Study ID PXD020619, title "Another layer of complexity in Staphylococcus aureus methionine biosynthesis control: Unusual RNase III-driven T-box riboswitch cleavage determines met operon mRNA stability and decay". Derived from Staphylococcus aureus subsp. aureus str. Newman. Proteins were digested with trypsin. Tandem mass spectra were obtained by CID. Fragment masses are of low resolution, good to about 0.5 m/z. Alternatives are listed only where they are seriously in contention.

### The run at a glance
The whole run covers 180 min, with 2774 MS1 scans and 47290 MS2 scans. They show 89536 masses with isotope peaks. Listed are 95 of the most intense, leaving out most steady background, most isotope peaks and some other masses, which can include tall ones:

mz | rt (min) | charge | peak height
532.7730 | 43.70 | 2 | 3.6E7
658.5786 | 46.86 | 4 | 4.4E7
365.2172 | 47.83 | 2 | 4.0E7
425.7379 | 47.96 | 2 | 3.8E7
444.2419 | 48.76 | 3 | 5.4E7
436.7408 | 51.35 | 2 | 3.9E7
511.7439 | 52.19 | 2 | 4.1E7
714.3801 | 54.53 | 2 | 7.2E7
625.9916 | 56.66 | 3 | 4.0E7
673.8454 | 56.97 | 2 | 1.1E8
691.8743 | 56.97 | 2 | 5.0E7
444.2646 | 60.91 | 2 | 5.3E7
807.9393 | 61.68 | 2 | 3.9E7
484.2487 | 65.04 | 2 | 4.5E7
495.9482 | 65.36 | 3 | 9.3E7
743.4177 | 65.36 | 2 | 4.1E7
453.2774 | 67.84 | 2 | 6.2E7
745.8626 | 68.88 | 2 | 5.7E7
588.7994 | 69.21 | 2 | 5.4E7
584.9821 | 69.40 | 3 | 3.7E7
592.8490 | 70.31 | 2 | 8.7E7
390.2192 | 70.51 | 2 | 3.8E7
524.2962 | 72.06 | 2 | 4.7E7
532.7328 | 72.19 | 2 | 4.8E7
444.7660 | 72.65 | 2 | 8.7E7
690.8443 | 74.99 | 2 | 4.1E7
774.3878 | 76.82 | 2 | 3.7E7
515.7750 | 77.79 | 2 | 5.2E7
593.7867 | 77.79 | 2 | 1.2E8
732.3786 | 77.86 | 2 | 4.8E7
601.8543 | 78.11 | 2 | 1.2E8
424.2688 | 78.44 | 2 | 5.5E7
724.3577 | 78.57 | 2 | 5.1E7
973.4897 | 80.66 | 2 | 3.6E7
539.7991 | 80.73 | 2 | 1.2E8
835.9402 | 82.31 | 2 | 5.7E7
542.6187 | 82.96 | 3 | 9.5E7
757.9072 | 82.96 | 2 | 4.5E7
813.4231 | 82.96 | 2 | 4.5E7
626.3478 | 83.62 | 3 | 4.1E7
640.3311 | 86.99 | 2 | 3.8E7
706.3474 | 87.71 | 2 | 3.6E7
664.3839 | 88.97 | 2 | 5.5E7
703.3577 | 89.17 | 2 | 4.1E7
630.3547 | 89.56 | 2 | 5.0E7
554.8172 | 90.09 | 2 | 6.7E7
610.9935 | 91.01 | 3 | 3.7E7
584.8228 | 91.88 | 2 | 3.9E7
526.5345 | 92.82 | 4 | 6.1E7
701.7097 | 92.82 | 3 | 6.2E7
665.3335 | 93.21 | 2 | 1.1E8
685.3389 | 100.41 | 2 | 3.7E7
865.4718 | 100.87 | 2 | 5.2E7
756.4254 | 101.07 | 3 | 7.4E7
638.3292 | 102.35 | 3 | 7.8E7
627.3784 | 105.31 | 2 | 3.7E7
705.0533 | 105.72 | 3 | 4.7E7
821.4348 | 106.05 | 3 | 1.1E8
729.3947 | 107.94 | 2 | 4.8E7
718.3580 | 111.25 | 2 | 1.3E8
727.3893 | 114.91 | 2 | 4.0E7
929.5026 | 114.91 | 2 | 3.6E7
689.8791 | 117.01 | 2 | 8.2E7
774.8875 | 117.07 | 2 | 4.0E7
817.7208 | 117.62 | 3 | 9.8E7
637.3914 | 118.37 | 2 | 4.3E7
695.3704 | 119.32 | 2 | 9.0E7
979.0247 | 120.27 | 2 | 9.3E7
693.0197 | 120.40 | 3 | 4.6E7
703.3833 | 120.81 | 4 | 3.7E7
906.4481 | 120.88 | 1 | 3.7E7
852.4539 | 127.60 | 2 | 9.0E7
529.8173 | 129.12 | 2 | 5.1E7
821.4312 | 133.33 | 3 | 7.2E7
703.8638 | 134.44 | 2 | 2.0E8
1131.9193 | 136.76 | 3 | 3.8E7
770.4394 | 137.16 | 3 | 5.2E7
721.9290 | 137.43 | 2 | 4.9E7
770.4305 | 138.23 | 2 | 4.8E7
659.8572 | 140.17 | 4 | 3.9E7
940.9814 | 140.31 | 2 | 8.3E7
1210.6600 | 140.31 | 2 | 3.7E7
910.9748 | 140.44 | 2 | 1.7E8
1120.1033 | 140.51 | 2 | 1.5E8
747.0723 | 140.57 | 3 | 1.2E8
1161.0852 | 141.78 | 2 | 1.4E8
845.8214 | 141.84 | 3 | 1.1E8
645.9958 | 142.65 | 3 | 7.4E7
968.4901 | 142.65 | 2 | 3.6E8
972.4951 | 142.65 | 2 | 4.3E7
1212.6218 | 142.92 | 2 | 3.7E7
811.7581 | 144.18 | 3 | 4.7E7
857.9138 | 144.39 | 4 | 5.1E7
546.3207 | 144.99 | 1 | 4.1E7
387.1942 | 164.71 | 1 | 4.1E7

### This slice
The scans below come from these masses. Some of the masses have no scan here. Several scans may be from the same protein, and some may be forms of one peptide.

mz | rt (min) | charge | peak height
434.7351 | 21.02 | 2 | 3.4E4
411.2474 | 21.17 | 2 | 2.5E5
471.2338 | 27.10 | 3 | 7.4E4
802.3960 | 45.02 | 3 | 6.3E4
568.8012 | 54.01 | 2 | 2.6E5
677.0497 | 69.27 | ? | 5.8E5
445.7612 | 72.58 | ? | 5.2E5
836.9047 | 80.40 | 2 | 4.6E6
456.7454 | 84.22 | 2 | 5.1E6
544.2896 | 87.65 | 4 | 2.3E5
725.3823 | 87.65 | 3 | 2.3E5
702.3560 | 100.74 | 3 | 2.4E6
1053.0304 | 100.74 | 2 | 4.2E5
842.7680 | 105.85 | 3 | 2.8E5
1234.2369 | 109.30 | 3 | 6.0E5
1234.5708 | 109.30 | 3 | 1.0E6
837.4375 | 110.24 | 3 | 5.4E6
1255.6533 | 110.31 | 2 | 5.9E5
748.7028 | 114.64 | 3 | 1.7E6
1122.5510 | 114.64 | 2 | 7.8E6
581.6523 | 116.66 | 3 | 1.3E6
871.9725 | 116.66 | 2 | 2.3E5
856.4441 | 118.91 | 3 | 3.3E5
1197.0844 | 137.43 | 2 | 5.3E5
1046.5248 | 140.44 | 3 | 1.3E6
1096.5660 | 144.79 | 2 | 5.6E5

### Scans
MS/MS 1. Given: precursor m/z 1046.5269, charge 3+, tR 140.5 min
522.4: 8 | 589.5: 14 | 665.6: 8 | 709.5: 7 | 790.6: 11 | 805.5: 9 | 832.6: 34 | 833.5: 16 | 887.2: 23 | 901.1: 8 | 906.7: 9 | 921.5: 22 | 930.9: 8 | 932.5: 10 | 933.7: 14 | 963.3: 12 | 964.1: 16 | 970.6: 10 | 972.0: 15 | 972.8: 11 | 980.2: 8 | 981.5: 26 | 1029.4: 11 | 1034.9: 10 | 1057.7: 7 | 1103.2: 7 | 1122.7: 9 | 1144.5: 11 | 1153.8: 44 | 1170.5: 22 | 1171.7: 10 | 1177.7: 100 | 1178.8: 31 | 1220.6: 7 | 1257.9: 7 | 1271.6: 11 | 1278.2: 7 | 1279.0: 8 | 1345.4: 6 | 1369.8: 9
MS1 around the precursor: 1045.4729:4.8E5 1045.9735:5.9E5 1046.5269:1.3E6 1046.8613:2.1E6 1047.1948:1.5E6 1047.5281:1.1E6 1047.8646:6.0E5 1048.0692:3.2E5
Best hit: FYLDLNKYISSQADNSTPFTPNVSLFR
How sure: 90%
From: Aminotransferase, class V (NWMN_1616, A0A0H3K8Z8)
Fragment ions: 522.4 y4, 589.5 y10(2+), 832.6 y7, 887.2 b15(2+), 921.5 b16-H2O(2+), 930.9 b16(2+), 933.7 y8, 972.0 b17-H2O(2+), 1057.7 b8, 1103.2 b19(2+), 1122.7 y20(2+), 1153.8 b20(2+), 1177.7 y10, 1178.8 y10 M+1, 1257.9 b10, 1279.0 y11

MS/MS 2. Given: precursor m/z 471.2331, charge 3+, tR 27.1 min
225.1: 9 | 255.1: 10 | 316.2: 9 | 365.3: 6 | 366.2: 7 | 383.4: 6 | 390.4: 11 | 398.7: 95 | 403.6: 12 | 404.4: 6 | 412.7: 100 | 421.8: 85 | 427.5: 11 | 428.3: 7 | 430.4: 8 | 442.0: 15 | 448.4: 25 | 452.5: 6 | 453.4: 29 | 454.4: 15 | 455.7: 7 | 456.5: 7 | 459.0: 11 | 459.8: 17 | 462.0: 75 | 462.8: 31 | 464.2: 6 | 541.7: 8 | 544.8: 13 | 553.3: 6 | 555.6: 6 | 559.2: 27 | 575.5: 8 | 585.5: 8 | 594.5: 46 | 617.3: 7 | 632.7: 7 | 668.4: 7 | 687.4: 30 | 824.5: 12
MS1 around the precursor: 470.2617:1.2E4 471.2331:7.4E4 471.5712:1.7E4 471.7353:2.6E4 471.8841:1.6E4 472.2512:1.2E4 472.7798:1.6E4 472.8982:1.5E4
Best hit: SHVDNIDNDVKR
How sure: 85%
From: Uncharacterized protein (NWMN_0958, A0A0H3KFP6)
Fragment ions: 225.1 b2, 316.2 y5(2+), 430.4 y7(2+), 448.4 b8(2+), 544.8 y9(2+), 553.3 b5, 555.6 b10(2+), 594.5 y10(2+)

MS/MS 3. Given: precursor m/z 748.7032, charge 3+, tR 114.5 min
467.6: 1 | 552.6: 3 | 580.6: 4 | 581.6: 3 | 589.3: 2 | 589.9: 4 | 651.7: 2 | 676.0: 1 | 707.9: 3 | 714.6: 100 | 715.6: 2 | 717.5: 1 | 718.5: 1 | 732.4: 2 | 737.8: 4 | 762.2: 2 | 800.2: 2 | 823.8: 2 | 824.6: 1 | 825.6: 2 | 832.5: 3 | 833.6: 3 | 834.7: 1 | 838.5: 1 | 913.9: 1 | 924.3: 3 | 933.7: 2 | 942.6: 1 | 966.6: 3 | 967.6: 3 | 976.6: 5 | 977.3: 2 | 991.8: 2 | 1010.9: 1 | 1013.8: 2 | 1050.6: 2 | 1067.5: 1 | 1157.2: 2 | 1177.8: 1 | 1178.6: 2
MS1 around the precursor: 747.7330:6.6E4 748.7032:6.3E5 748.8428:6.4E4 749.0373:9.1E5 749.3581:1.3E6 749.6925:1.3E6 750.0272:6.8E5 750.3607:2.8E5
Best hit: YISSQADNSTPFTPNVSLFR
How sure: 90%
From: Aminotransferase, class V (NWMN_1616, A0A0H3K8Z8)
Fragment ions: 580.6 y10-H2O(2+), 832.5 y7, 833.6 y15(2+), 966.6 b9

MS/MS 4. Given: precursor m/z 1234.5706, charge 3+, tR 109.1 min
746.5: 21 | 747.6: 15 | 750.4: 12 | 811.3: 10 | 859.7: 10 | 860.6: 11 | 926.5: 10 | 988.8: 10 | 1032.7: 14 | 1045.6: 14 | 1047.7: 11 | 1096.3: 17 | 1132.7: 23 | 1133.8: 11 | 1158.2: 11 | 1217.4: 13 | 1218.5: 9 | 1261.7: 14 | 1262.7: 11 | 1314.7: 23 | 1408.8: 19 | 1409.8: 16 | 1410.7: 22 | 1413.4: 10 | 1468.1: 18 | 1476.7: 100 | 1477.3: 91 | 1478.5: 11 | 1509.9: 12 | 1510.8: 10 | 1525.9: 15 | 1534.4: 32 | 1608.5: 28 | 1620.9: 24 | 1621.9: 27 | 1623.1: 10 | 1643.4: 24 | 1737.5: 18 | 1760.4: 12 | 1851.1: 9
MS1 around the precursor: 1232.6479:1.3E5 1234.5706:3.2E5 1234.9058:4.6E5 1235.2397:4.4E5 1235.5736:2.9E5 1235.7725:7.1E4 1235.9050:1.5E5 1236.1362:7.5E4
Best hit: TEGEAFDPNIHQAVVQDDN[+0.9840]PDFESGEITQELQK
How sure: 45%
Other contenders: TEGEAFDPNIHQAVVQDDNPDFESGEITQELQK at M+1 (confidence 15%)
From: Protein GrpE (grpE, A6QHC4), if the peptide is right
Fragment ions, assuming the first: 746.5 y6, 750.4 b7, 1032.7 b19-H2O(2+), 1045.6 y9, 1047.7 y18(2+), 1132.7 y10, 1133.8 y10 M+1, 1158.2 y31(3+), 1261.7 y11, 1262.7 y11 M+1, 1314.7 y23(2+), 1408.8 y12, 1409.8 y12 M+1, 1410.7 b13, 1413.4 b26-H2O(2+), 1476.7 y26(2+), 1509.9 b14, 1510.8 b14 M+1, 1534.4 y27(2+), 1620.9 y14, 1621.9 y14 M+1, 1643.4 y29(2+)

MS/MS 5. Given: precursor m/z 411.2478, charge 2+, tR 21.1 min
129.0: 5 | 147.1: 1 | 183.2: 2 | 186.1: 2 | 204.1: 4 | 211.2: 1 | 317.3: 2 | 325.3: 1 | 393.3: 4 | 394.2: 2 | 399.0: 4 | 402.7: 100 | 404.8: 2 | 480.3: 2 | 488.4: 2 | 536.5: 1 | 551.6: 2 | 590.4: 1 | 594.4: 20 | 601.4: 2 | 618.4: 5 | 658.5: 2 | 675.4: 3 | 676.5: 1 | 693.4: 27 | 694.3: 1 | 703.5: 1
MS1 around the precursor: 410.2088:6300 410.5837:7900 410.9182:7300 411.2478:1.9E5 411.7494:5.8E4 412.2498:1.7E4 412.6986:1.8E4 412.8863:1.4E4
Best hit: KVNYIGK
How sure: 99%
From: Aminotransferase, class V (NWMN_1616, A0A0H3K8Z8)
Fragment ions: 129.0 y1-H2O, 147.1 y1, 204.1 y2, 317.3 y3, 402.7 precursor-H2O(2+), 480.3 y4, 594.4 y5, 601.4 b5-NH3, 618.4 b5, 675.4 b6, 693.4 y6, 694.3 y6 M+1

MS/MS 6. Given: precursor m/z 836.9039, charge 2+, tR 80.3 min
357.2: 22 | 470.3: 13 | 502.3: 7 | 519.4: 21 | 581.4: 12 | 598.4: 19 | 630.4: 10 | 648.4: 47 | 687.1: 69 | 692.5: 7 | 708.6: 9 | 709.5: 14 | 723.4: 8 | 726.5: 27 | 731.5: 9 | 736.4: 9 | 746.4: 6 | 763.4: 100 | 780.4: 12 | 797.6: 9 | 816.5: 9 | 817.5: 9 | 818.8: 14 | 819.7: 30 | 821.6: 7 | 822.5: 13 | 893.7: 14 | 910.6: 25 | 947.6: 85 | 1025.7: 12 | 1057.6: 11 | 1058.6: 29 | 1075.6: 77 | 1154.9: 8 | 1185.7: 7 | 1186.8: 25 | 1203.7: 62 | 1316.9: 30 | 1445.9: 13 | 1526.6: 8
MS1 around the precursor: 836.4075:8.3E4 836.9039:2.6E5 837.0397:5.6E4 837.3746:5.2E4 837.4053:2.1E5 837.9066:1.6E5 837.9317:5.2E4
Best hit: INELQQLADENEEK
How sure: 99%
From: Protein GrpE (grpE, A6QHC4)
Fragment ions: 357.2 b3, 470.3 b4, 502.3 y4-NH3, 519.4 y4, 581.4 b5-NH3, 598.4 b5, 630.4 y5-H2O, 648.4 y5, 708.6 b6-H2O, 709.5 b6-NH3, 723.4 y12(2+), 726.5 b6, 746.4 y6-NH3, 763.4 y6, 780.4 y13(2+), 816.5 y7-H2O, 817.5 y7-NH3, 821.6 b7-H2O, 822.5 b7-NH3, 893.7 b8-NH3, 910.6 b8, 947.6 y8, 1025.7 b9, 1057.6 y9-H2O, 1058.6 y9-NH3, 1075.6 y9, 1154.9 b10, 1185.7 y10-H2O, 1203.7 y10, 1316.9 y11, 1445.9 y12

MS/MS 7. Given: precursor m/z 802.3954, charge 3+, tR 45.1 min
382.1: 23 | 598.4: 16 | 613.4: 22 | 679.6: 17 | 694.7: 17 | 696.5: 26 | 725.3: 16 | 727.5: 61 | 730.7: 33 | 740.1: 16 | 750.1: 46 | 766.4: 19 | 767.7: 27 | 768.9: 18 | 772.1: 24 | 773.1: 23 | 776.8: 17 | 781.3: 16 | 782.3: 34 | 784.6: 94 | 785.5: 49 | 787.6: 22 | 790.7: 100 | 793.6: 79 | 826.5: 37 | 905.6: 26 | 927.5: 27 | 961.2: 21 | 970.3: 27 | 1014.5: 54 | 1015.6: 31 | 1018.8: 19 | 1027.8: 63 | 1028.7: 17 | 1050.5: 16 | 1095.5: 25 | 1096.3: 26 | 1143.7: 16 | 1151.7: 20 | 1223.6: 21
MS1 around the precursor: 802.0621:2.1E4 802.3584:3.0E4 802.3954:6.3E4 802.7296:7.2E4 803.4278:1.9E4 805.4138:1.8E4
Best hit: TNK[+8.0142]DESVEK[+8.0142]NTESTVEETNVK[+8.0142]
How sure: 99%
From: Protein GrpE (grpE, A6QHC4)
Fragment ions: 598.4 y5, 696.5 b12(2+), 727.5 y6, 740.1 b13(2+), 782.3 b7, 790.7 b14(2+), 826.5 y7, 905.6 y16(2+), 927.5 y8, 970.3 y17(2+), 1014.5 y9, 1015.6 y9 M+1, 1027.8 y18(2+), 1095.5 y19(2+), 1143.7 y10 or y20-H2O(2+)

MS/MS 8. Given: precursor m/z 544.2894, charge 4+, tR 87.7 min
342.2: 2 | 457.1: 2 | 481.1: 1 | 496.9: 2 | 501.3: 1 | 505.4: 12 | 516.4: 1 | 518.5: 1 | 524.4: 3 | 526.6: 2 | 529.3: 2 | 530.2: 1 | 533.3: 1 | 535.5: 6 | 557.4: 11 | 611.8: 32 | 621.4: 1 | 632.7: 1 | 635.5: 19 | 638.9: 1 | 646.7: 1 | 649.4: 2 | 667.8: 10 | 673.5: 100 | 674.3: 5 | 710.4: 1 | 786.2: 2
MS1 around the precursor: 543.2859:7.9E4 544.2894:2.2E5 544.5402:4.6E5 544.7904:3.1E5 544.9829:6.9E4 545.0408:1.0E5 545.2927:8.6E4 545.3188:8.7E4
Best hit: GVNAYVETVKAEGFNHVIAR
How sure: 99%
From: Aminotransferase, class V (NWMN_1616, A0A0H3K8Z8)
Fragment ions: 505.4 b5, 524.4 y14(3+), 557.4 y10(2+) or y15(3+), 611.8 y16(3+), 635.5 y17(3+), 673.5 y18(3+), 786.2 y14(2+)

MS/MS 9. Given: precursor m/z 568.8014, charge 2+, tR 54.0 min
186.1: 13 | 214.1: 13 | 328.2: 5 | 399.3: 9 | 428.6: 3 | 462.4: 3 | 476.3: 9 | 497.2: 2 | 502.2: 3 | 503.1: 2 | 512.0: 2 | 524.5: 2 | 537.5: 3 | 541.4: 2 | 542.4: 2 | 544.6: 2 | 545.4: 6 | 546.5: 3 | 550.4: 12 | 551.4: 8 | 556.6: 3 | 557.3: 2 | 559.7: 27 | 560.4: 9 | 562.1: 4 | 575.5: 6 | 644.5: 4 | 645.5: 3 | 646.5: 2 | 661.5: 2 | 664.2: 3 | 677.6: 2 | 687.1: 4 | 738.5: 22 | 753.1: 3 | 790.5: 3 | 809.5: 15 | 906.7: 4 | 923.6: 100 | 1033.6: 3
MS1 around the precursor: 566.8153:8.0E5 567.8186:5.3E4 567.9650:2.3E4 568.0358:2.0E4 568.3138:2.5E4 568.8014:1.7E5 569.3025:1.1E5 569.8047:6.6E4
Best hit: [+57.0215]-GVNAYVETVK
How sure: 75%
From: Aminotransferase, class V (NWMN_1616, A0A0H3K8Z8), if the peptide is right
Fragment ions: 186.1 a2, 214.1 b2, 328.2 b3, 399.3 b4, 462.4 y8(2+), 476.3 y4, 512.0 y9(2+), 545.4 b5-NH3, 559.7 precursor-H2O(2+), 575.5 y5, 644.5 b6-NH3, 661.5 b6, 738.5 y6, 790.5 b7, 809.5 y7, 923.6 y8

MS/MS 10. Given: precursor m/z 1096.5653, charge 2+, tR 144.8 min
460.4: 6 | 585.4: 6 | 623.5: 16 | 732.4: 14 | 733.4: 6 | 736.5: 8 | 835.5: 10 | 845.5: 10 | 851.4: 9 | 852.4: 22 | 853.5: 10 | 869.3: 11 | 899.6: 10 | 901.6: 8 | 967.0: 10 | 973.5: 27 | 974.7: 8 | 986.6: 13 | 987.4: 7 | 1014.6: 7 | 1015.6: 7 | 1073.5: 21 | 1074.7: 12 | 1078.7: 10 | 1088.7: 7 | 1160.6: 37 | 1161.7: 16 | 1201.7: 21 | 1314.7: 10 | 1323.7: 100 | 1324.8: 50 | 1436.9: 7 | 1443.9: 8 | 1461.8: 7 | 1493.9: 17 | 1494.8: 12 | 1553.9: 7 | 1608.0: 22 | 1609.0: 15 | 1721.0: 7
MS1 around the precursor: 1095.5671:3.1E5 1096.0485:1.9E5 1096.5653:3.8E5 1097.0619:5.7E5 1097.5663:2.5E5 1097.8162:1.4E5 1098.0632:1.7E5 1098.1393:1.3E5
Best hit: DNELLNGIYSSSYIYSLLK
How sure: 99%
From: Uncharacterized protein (NWMN_0335, A0A0H3KEA1)
Fragment ions: 460.4 y4, 585.4 b5, 623.5 y5, 736.5 y6, 851.4 b8-H2O, 852.4 b8-NH3, 853.5 b8-NH3 M+1, 869.3 b8, 899.6 y7, 986.6 y8, 987.4 y8 M+1, 1014.6 b9-H2O, 1073.5 y9, 1074.7 y9 M+1, 1160.6 y10, 1161.7 y10 M+1, 1323.7 y11, 1324.8 y11 M+1, 1436.9 y12, 1493.9 y13, 1494.8 y13 M+1, 1608.0 y14, 1609.0 y14 M+1, 1721.0 y15

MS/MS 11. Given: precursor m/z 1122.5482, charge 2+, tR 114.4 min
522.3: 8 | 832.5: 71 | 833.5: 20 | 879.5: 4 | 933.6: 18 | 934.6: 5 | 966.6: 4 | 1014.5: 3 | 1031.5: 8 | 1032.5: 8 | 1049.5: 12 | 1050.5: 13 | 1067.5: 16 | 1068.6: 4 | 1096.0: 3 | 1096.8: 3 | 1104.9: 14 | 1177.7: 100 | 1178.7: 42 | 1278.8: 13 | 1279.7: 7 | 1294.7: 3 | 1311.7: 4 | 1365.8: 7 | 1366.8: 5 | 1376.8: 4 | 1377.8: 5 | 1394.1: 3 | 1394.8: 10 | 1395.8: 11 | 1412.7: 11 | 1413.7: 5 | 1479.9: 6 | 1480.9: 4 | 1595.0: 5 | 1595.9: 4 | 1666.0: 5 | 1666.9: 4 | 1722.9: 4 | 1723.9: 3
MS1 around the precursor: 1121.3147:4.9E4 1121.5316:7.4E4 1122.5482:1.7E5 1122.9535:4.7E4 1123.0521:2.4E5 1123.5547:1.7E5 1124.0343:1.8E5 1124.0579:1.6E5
Relative to scan 1, this peptide measures about 893.48 Da lighter. Shared peaks include scan 1's y4, y7, y8, y10 and y11.
Best hit: YISSQADNSTPFTPNVSLFR
How sure: 90%
From: Aminotransferase, class V (NWMN_1616, A0A0H3K8Z8)
Fragment ions: 522.3 y4, 832.5 y7, 833.5 y7 M+1, 879.5 b8, 933.6 y8, 934.6 y8 M+1, 966.6 b9, 1049.5 b10-H2O, 1050.5 b10-NH3, 1067.5 b10, 1068.6 b10 M+1, 1177.7 y10, 1178.7 y10 M+1, 1278.8 y11, 1279.7 y11 M+1, 1294.7 b12-NH3, 1311.7 b12, 1365.8 y12, 1366.8 y12 M+1, 1394.8 b13-H2O, 1395.8 b13-NH3, 1412.7 b13, 1413.7 b13 M+1, 1479.9 y13, 1480.9 y13 M+1, 1595.0 y14, 1595.9 y14 M+1, 1666.0 y15, 1666.9 y15 M+1, 1722.9 b16, 1723.9 b16 M+1

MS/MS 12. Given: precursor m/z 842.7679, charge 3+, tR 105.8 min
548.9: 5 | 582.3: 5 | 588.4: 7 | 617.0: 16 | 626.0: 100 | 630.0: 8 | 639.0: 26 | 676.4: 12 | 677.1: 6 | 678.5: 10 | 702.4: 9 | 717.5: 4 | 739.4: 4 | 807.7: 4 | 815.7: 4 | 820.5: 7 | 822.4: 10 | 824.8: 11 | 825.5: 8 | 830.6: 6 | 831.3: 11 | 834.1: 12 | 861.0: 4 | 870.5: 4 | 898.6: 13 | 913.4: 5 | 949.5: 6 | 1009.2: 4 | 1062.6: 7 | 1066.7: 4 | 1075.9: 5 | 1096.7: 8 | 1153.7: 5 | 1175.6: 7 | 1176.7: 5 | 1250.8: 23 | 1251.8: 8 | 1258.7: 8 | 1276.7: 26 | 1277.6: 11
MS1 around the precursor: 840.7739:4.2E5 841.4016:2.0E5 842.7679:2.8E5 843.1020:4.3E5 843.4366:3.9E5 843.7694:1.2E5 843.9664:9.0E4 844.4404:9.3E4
Best hit: M[+15.9949]YYHQPLLLTPGPTPVPDAIMR
How sure: 90%
From: Aminotransferase, class V (NWMN_1616, A0A0H3K8Z8)
Fragment ions: 548.9 y10(2+), 617.0 y12-H2O(2+), 626.0 y12(2+), 630.0 b10-H2O(2+), 639.0 b10(2+), 676.4 y13(2+), 678.5 b11-H2O(2+), 702.4 y6, 739.4 b5, 898.6 y8, 949.5 b7, 1062.6 b8, 1096.7 y10, 1153.7 y11, 1175.6 b9, 1250.8 y12, 1251.8 y12 M+1, 1258.7 b10-H2O, 1276.7 b10, 1277.6 b10 M+1

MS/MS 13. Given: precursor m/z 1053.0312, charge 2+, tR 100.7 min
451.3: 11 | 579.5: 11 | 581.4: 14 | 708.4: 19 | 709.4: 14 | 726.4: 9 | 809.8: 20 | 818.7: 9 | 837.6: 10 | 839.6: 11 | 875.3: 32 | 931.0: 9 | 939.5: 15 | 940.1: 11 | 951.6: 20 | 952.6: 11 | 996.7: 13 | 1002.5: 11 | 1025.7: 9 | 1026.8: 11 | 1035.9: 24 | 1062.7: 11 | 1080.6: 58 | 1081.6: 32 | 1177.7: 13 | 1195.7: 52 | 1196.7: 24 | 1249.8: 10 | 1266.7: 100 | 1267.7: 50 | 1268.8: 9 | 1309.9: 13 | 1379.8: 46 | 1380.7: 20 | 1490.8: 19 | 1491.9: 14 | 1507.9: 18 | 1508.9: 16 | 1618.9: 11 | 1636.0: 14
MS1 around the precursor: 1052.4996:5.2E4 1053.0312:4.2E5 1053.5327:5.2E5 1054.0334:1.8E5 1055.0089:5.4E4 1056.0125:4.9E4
Compared with scan 6, this peptide measures about 432.25 Da heavier. Recurring here: that scan's b6 and b9. Moved by the same mass: scan 6's y4 to 951.6 (y7 here), y5 to 1080.6 (y8 here), y6 to 1195.7 (y9 here), y8 to 1379.8 (y11 here), y9 to 1507.9 (y12 here).
Best hit: INELQQLADENEEKYLR
How sure: 99%
From: Protein GrpE (grpE, A6QHC4)
Fragment ions: 451.3 y3, 579.5 y4, 581.4 b5-NH3, 708.4 y5 or b6-H2O, 726.4 b6, 818.7 y13(2+), 837.6 y6, 839.6 b7, 875.3 y14(2+), 939.5 y15(2+), 951.6 y7, 952.6 y7 M+1, 996.7 y16(2+), 1025.7 b9, 1062.7 y8-H2O, 1080.6 y8, 1081.6 y8 M+1, 1177.7 y9-H2O, 1195.7 y9, 1196.7 y9 M+1, 1266.7 y10, 1267.7 y10 M+1, 1379.8 y11, 1490.8 y12-NH3, 1491.9 y12-NH3 M+1, 1507.9 y12, 1508.9 y12 M+1, 1618.9 y13-NH3, 1636.0 y13

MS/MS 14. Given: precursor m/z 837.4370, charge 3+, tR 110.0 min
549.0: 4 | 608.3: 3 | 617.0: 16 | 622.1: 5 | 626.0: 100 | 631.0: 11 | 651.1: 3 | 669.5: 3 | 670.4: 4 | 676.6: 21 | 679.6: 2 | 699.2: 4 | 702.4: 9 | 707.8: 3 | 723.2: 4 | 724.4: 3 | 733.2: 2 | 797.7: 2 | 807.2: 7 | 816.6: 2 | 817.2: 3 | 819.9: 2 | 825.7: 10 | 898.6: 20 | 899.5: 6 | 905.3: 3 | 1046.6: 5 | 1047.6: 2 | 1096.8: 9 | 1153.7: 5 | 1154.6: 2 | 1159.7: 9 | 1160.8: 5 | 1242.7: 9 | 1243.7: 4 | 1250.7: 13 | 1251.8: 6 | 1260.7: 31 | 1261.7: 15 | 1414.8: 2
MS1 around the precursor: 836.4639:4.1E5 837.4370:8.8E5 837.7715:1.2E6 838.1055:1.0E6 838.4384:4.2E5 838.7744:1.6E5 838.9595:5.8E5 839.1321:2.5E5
Relative to scan 12, this peptide measures about 15.99 Da lighter. The peaks in common include scan 12's y6, y8, y10, y10(2+), y11, y12, y12(2+) and y13(2+). Moved by the same mass, divided by the ion's charge: scan 12's b5 to 723.2, b9 to 1159.7, b10 to 1260.7, b10(2+) to 631.0.
Best hit: MYYHQPLLLTPGPTPVPDAIMR
How sure: 90%
From: Aminotransferase, class V (NWMN_1616, A0A0H3K8Z8)
Fragment ions: 549.0 y10(2+), 617.0 y12-H2O(2+), 626.0 y12(2+), 631.0 b10(2+), 670.4 b11-H2O(2+), 676.6 y13(2+), 679.6 b11(2+), 702.4 y6, 707.8 b12(2+), 723.2 b5, 807.2 b14(2+), 898.6 y8, 899.5 y8 M+1, 1096.8 y10, 1153.7 y11, 1154.6 y11 M+1, 1159.7 b9, 1160.8 b9 M+1, 1242.7 b10-H2O, 1250.7 y12, 1251.8 y12 M+1, 1260.7 b10, 1261.7 b10 M+1, 1414.8 b12

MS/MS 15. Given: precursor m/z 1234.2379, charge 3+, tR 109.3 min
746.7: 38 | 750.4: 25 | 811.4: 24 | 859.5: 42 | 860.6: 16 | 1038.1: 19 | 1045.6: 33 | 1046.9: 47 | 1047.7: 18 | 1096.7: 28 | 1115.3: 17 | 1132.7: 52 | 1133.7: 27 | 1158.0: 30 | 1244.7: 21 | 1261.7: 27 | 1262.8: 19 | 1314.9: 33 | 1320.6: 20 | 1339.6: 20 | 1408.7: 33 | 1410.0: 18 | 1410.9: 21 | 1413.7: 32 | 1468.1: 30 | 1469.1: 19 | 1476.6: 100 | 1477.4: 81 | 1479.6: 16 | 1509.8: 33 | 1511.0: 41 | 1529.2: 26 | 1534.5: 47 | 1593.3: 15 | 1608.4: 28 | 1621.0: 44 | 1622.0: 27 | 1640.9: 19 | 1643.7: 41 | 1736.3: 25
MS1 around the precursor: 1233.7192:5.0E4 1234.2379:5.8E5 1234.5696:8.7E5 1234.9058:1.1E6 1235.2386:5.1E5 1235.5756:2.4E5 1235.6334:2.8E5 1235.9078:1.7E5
Best hit: TEGEAFDPNIHQAVVQDDNPDFESGEITQELQK
How sure: 90%
From: Protein GrpE (grpE, A6QHC4)
Fragment ions: 746.7 y6, 750.4 b7, 859.5 y7, 860.6 y7 M+1, 1038.1 y18-H2O(2+), 1045.6 y9, 1046.9 y18(2+), 1096.7 y19(2+), 1132.7 y10, 1133.7 y10 M+1, 1158.0 y31(3+), 1244.7 y11-NH3, 1261.7 y11, 1262.8 y11 M+1, 1339.6 b12, 1408.7 y12, 1410.9 b13, 1476.6 y26(2+), 1509.8 b14, 1529.2 b28(2+), 1621.0 y14, 1622.0 y14 M+1

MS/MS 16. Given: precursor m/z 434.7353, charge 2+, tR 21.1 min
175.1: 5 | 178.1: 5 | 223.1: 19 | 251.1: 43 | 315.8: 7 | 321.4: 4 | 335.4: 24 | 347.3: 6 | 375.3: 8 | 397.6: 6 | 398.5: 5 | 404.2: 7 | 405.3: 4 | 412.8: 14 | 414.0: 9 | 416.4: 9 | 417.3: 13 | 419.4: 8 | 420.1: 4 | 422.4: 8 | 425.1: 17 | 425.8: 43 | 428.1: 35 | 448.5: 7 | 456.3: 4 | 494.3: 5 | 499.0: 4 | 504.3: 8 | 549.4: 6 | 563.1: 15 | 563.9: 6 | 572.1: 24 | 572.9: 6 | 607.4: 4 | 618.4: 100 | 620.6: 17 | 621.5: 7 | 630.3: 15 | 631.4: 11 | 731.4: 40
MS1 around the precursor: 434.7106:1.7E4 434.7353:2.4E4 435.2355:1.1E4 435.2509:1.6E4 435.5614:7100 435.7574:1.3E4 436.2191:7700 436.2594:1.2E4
Best hit: HLNEISR
How sure: 99%
From: Uncharacterized membrane protein in llm 5'region (Q7DLB7)
Fragment ions: 175.1 y1, 223.1 a2, 251.1 b2, 347.3 b3-H2O, 375.3 y3, 425.8 precursor-H2O(2+), 494.3 b4, 504.3 y4, 607.4 b5, 618.4 y5, 731.4 y6

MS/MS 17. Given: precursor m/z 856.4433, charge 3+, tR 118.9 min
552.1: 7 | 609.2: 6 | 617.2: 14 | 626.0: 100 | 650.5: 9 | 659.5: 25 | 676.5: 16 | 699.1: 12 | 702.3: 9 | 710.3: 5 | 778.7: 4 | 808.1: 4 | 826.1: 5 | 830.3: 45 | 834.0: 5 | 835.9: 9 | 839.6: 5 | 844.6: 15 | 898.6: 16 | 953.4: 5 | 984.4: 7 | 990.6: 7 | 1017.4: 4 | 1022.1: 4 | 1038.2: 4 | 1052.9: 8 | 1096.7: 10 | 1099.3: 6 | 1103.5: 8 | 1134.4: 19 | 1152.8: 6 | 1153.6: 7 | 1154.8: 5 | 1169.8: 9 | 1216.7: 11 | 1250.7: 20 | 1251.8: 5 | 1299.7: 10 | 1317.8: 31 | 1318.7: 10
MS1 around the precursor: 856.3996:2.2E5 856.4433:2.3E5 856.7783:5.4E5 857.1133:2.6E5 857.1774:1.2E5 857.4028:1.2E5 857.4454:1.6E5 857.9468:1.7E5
Best hit: [+57.0215]-MYYHQPLLLTPGPTPVPDAIMR
How sure: 15%
Other contenders: MYYH[+57.0215]QPLLLTPGPTPVPDAIMR (confidence 15%)
From: Aminotransferase, class V (NWMN_1616, A0A0H3K8Z8), if the peptide is right
Fragment ions, assuming the first: 626.0 y12(2+), 650.5 b10-H2O(2+), 659.5 b10(2+), 676.5 y13(2+), 699.1 b11-H2O(2+), 702.3 y6, 835.9 b14(2+), 898.6 y8, 990.6 b7, 1096.7 y10, 1103.5 b8, 1153.6 y11, 1154.8 y11 M+1, 1216.7 b9, 1250.7 y12, 1251.8 y12 M+1, 1299.7 b10-H2O, 1317.8 b10, 1318.7 b10 M+1

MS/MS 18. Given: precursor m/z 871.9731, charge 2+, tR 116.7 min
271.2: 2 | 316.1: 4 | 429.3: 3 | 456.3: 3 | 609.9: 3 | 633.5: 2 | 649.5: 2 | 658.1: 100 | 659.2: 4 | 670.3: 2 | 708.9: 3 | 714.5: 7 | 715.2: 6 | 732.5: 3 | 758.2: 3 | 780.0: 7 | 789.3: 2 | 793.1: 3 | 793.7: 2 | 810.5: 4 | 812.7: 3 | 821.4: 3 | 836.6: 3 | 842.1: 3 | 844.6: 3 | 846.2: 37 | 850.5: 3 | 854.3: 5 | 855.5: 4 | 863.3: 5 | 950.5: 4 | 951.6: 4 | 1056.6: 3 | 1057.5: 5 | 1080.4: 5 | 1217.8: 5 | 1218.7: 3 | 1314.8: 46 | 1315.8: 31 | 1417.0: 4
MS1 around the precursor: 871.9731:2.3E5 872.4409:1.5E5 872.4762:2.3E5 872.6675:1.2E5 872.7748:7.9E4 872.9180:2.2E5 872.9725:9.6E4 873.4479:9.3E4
Best hit: AIMLPPGLAFVAYSHR
How sure: 99%
From: Aminotransferase, class V (NWMN_1616, A0A0H3K8Z8)
Fragment ions: 316.1 b3, 429.3 b4, 633.5 y5, 658.1 y12(2+), 732.5 y6, 780.0 y14(2+), 950.5 y8, 1217.8 y11, 1218.7 y11 M+1, 1314.8 y12, 1315.8 y12 M+1

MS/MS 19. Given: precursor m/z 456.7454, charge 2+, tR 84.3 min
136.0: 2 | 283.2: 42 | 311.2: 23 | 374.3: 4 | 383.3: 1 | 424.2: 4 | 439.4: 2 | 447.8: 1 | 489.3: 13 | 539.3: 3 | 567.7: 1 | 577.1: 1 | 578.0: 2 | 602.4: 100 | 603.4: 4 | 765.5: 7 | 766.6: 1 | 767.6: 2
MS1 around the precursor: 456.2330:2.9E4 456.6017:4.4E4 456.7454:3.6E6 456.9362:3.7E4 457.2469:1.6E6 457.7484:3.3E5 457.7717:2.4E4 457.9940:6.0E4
Best hit: FYLDLNK
How sure: 99%
From: Aminotransferase, class V (NWMN_1616, A0A0H3K8Z8)
Fragment ions: 136.0 Imm-Y, 283.2 a2, 311.2 b2, 374.3 y3, 424.2 b3, 489.3 y4, 539.3 b4, 602.4 y5, 603.4 y5 M+1, 765.5 y6, 766.6 y6 M+1

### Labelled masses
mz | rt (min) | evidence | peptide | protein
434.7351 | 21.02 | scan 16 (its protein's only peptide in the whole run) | HLNEISR | Uncharacterized membrane protein in llm 5'region (Q7DLB7) (rests on one peptide)
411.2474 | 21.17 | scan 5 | KVNYIGK | Aminotransferase, class V (A0A0H3K8Z8)
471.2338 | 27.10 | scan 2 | SHVDNIDNDVKR | Uncharacterized protein (A0A0H3KFP6)
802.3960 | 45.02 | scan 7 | TNK[+8.0142]DESVEK[+8.0142]NTESTVEETNVK[+8.0142] | grpE
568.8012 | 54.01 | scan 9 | [+57.0215]-GVNAYVETVK (uncertain) | Aminotransferase, class V (A0A0H3K8Z8), if the peptide is right
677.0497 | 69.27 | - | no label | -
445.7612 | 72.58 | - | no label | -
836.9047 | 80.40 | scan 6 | INELQQLADENEEK | grpE
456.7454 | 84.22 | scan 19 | FYLDLNK | Aminotransferase, class V (A0A0H3K8Z8)
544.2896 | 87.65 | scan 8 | GVNAYVETVKAEGFNHVIAR | Aminotransferase, class V (A0A0H3K8Z8)
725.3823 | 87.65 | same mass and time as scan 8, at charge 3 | GVNAYVETVKAEGFNHVIAR | Aminotransferase, class V (A0A0H3K8Z8)
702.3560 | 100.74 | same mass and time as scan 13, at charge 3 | INELQQLADENEEKYLR | grpE
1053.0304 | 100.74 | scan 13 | INELQQLADENEEKYLR | grpE
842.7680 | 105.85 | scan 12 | M[+15.9949]YYHQPLLLTPGPTPVPDAIMR | Aminotransferase, class V (A0A0H3K8Z8)
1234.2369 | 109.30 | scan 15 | TEGEAFDPNIHQAVVQDDNPDFESGEITQELQK | grpE
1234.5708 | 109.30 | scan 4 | TEGEAFDPNIHQAVVQDDN[+0.9840]PDFESGEITQELQK (only a guess) | grpE, if the peptide is right
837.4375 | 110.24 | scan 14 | MYYHQPLLLTPGPTPVPDAIMR | Aminotransferase, class V (A0A0H3K8Z8)
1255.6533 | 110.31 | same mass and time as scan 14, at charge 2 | MYYHQPLLLTPGPTPVPDAIMR | Aminotransferase, class V (A0A0H3K8Z8)
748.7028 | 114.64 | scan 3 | YISSQADNSTPFTPNVSLFR | Aminotransferase, class V (A0A0H3K8Z8)
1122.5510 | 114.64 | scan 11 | YISSQADNSTPFTPNVSLFR | Aminotransferase, class V (A0A0H3K8Z8)
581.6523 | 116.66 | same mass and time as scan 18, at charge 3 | AIMLPPGLAFVAYSHR | Aminotransferase, class V (A0A0H3K8Z8)
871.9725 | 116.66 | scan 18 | AIMLPPGLAFVAYSHR | Aminotransferase, class V (A0A0H3K8Z8)
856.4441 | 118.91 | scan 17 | [+57.0215]-MYYHQPLLLTPGPTPVPDAIMR (only a guess) | Aminotransferase, class V (A0A0H3K8Z8), if the peptide is right
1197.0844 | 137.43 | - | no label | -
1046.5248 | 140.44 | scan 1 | FYLDLNKYISSQADNSTPFTPNVSLFR | Aminotransferase, class V (A0A0H3K8Z8)
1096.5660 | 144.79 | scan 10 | DNELLNGIYSSSYIYSLLK | Uncharacterized protein (A0A0H3KEA1)

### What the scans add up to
- Scans 1, 3, 5, 8, 11, 12, 14, 18 and 19: 7 peptides of Aminotransferase, class V (NWMN_1616, A0A0H3K8Z8). These scans cover residues 1-22, 196-211, 224-270 and 367-373 of its 386 residues. Scans 9 and 17 may belong here too.
- Scans 6, 7, 13 and 15: 4 peptides of Protein GrpE (grpE, A6QHC4). These scans cover residues 2-22, 63-79 and 158-190 of its 208 residues. Scan 4 may belong here too.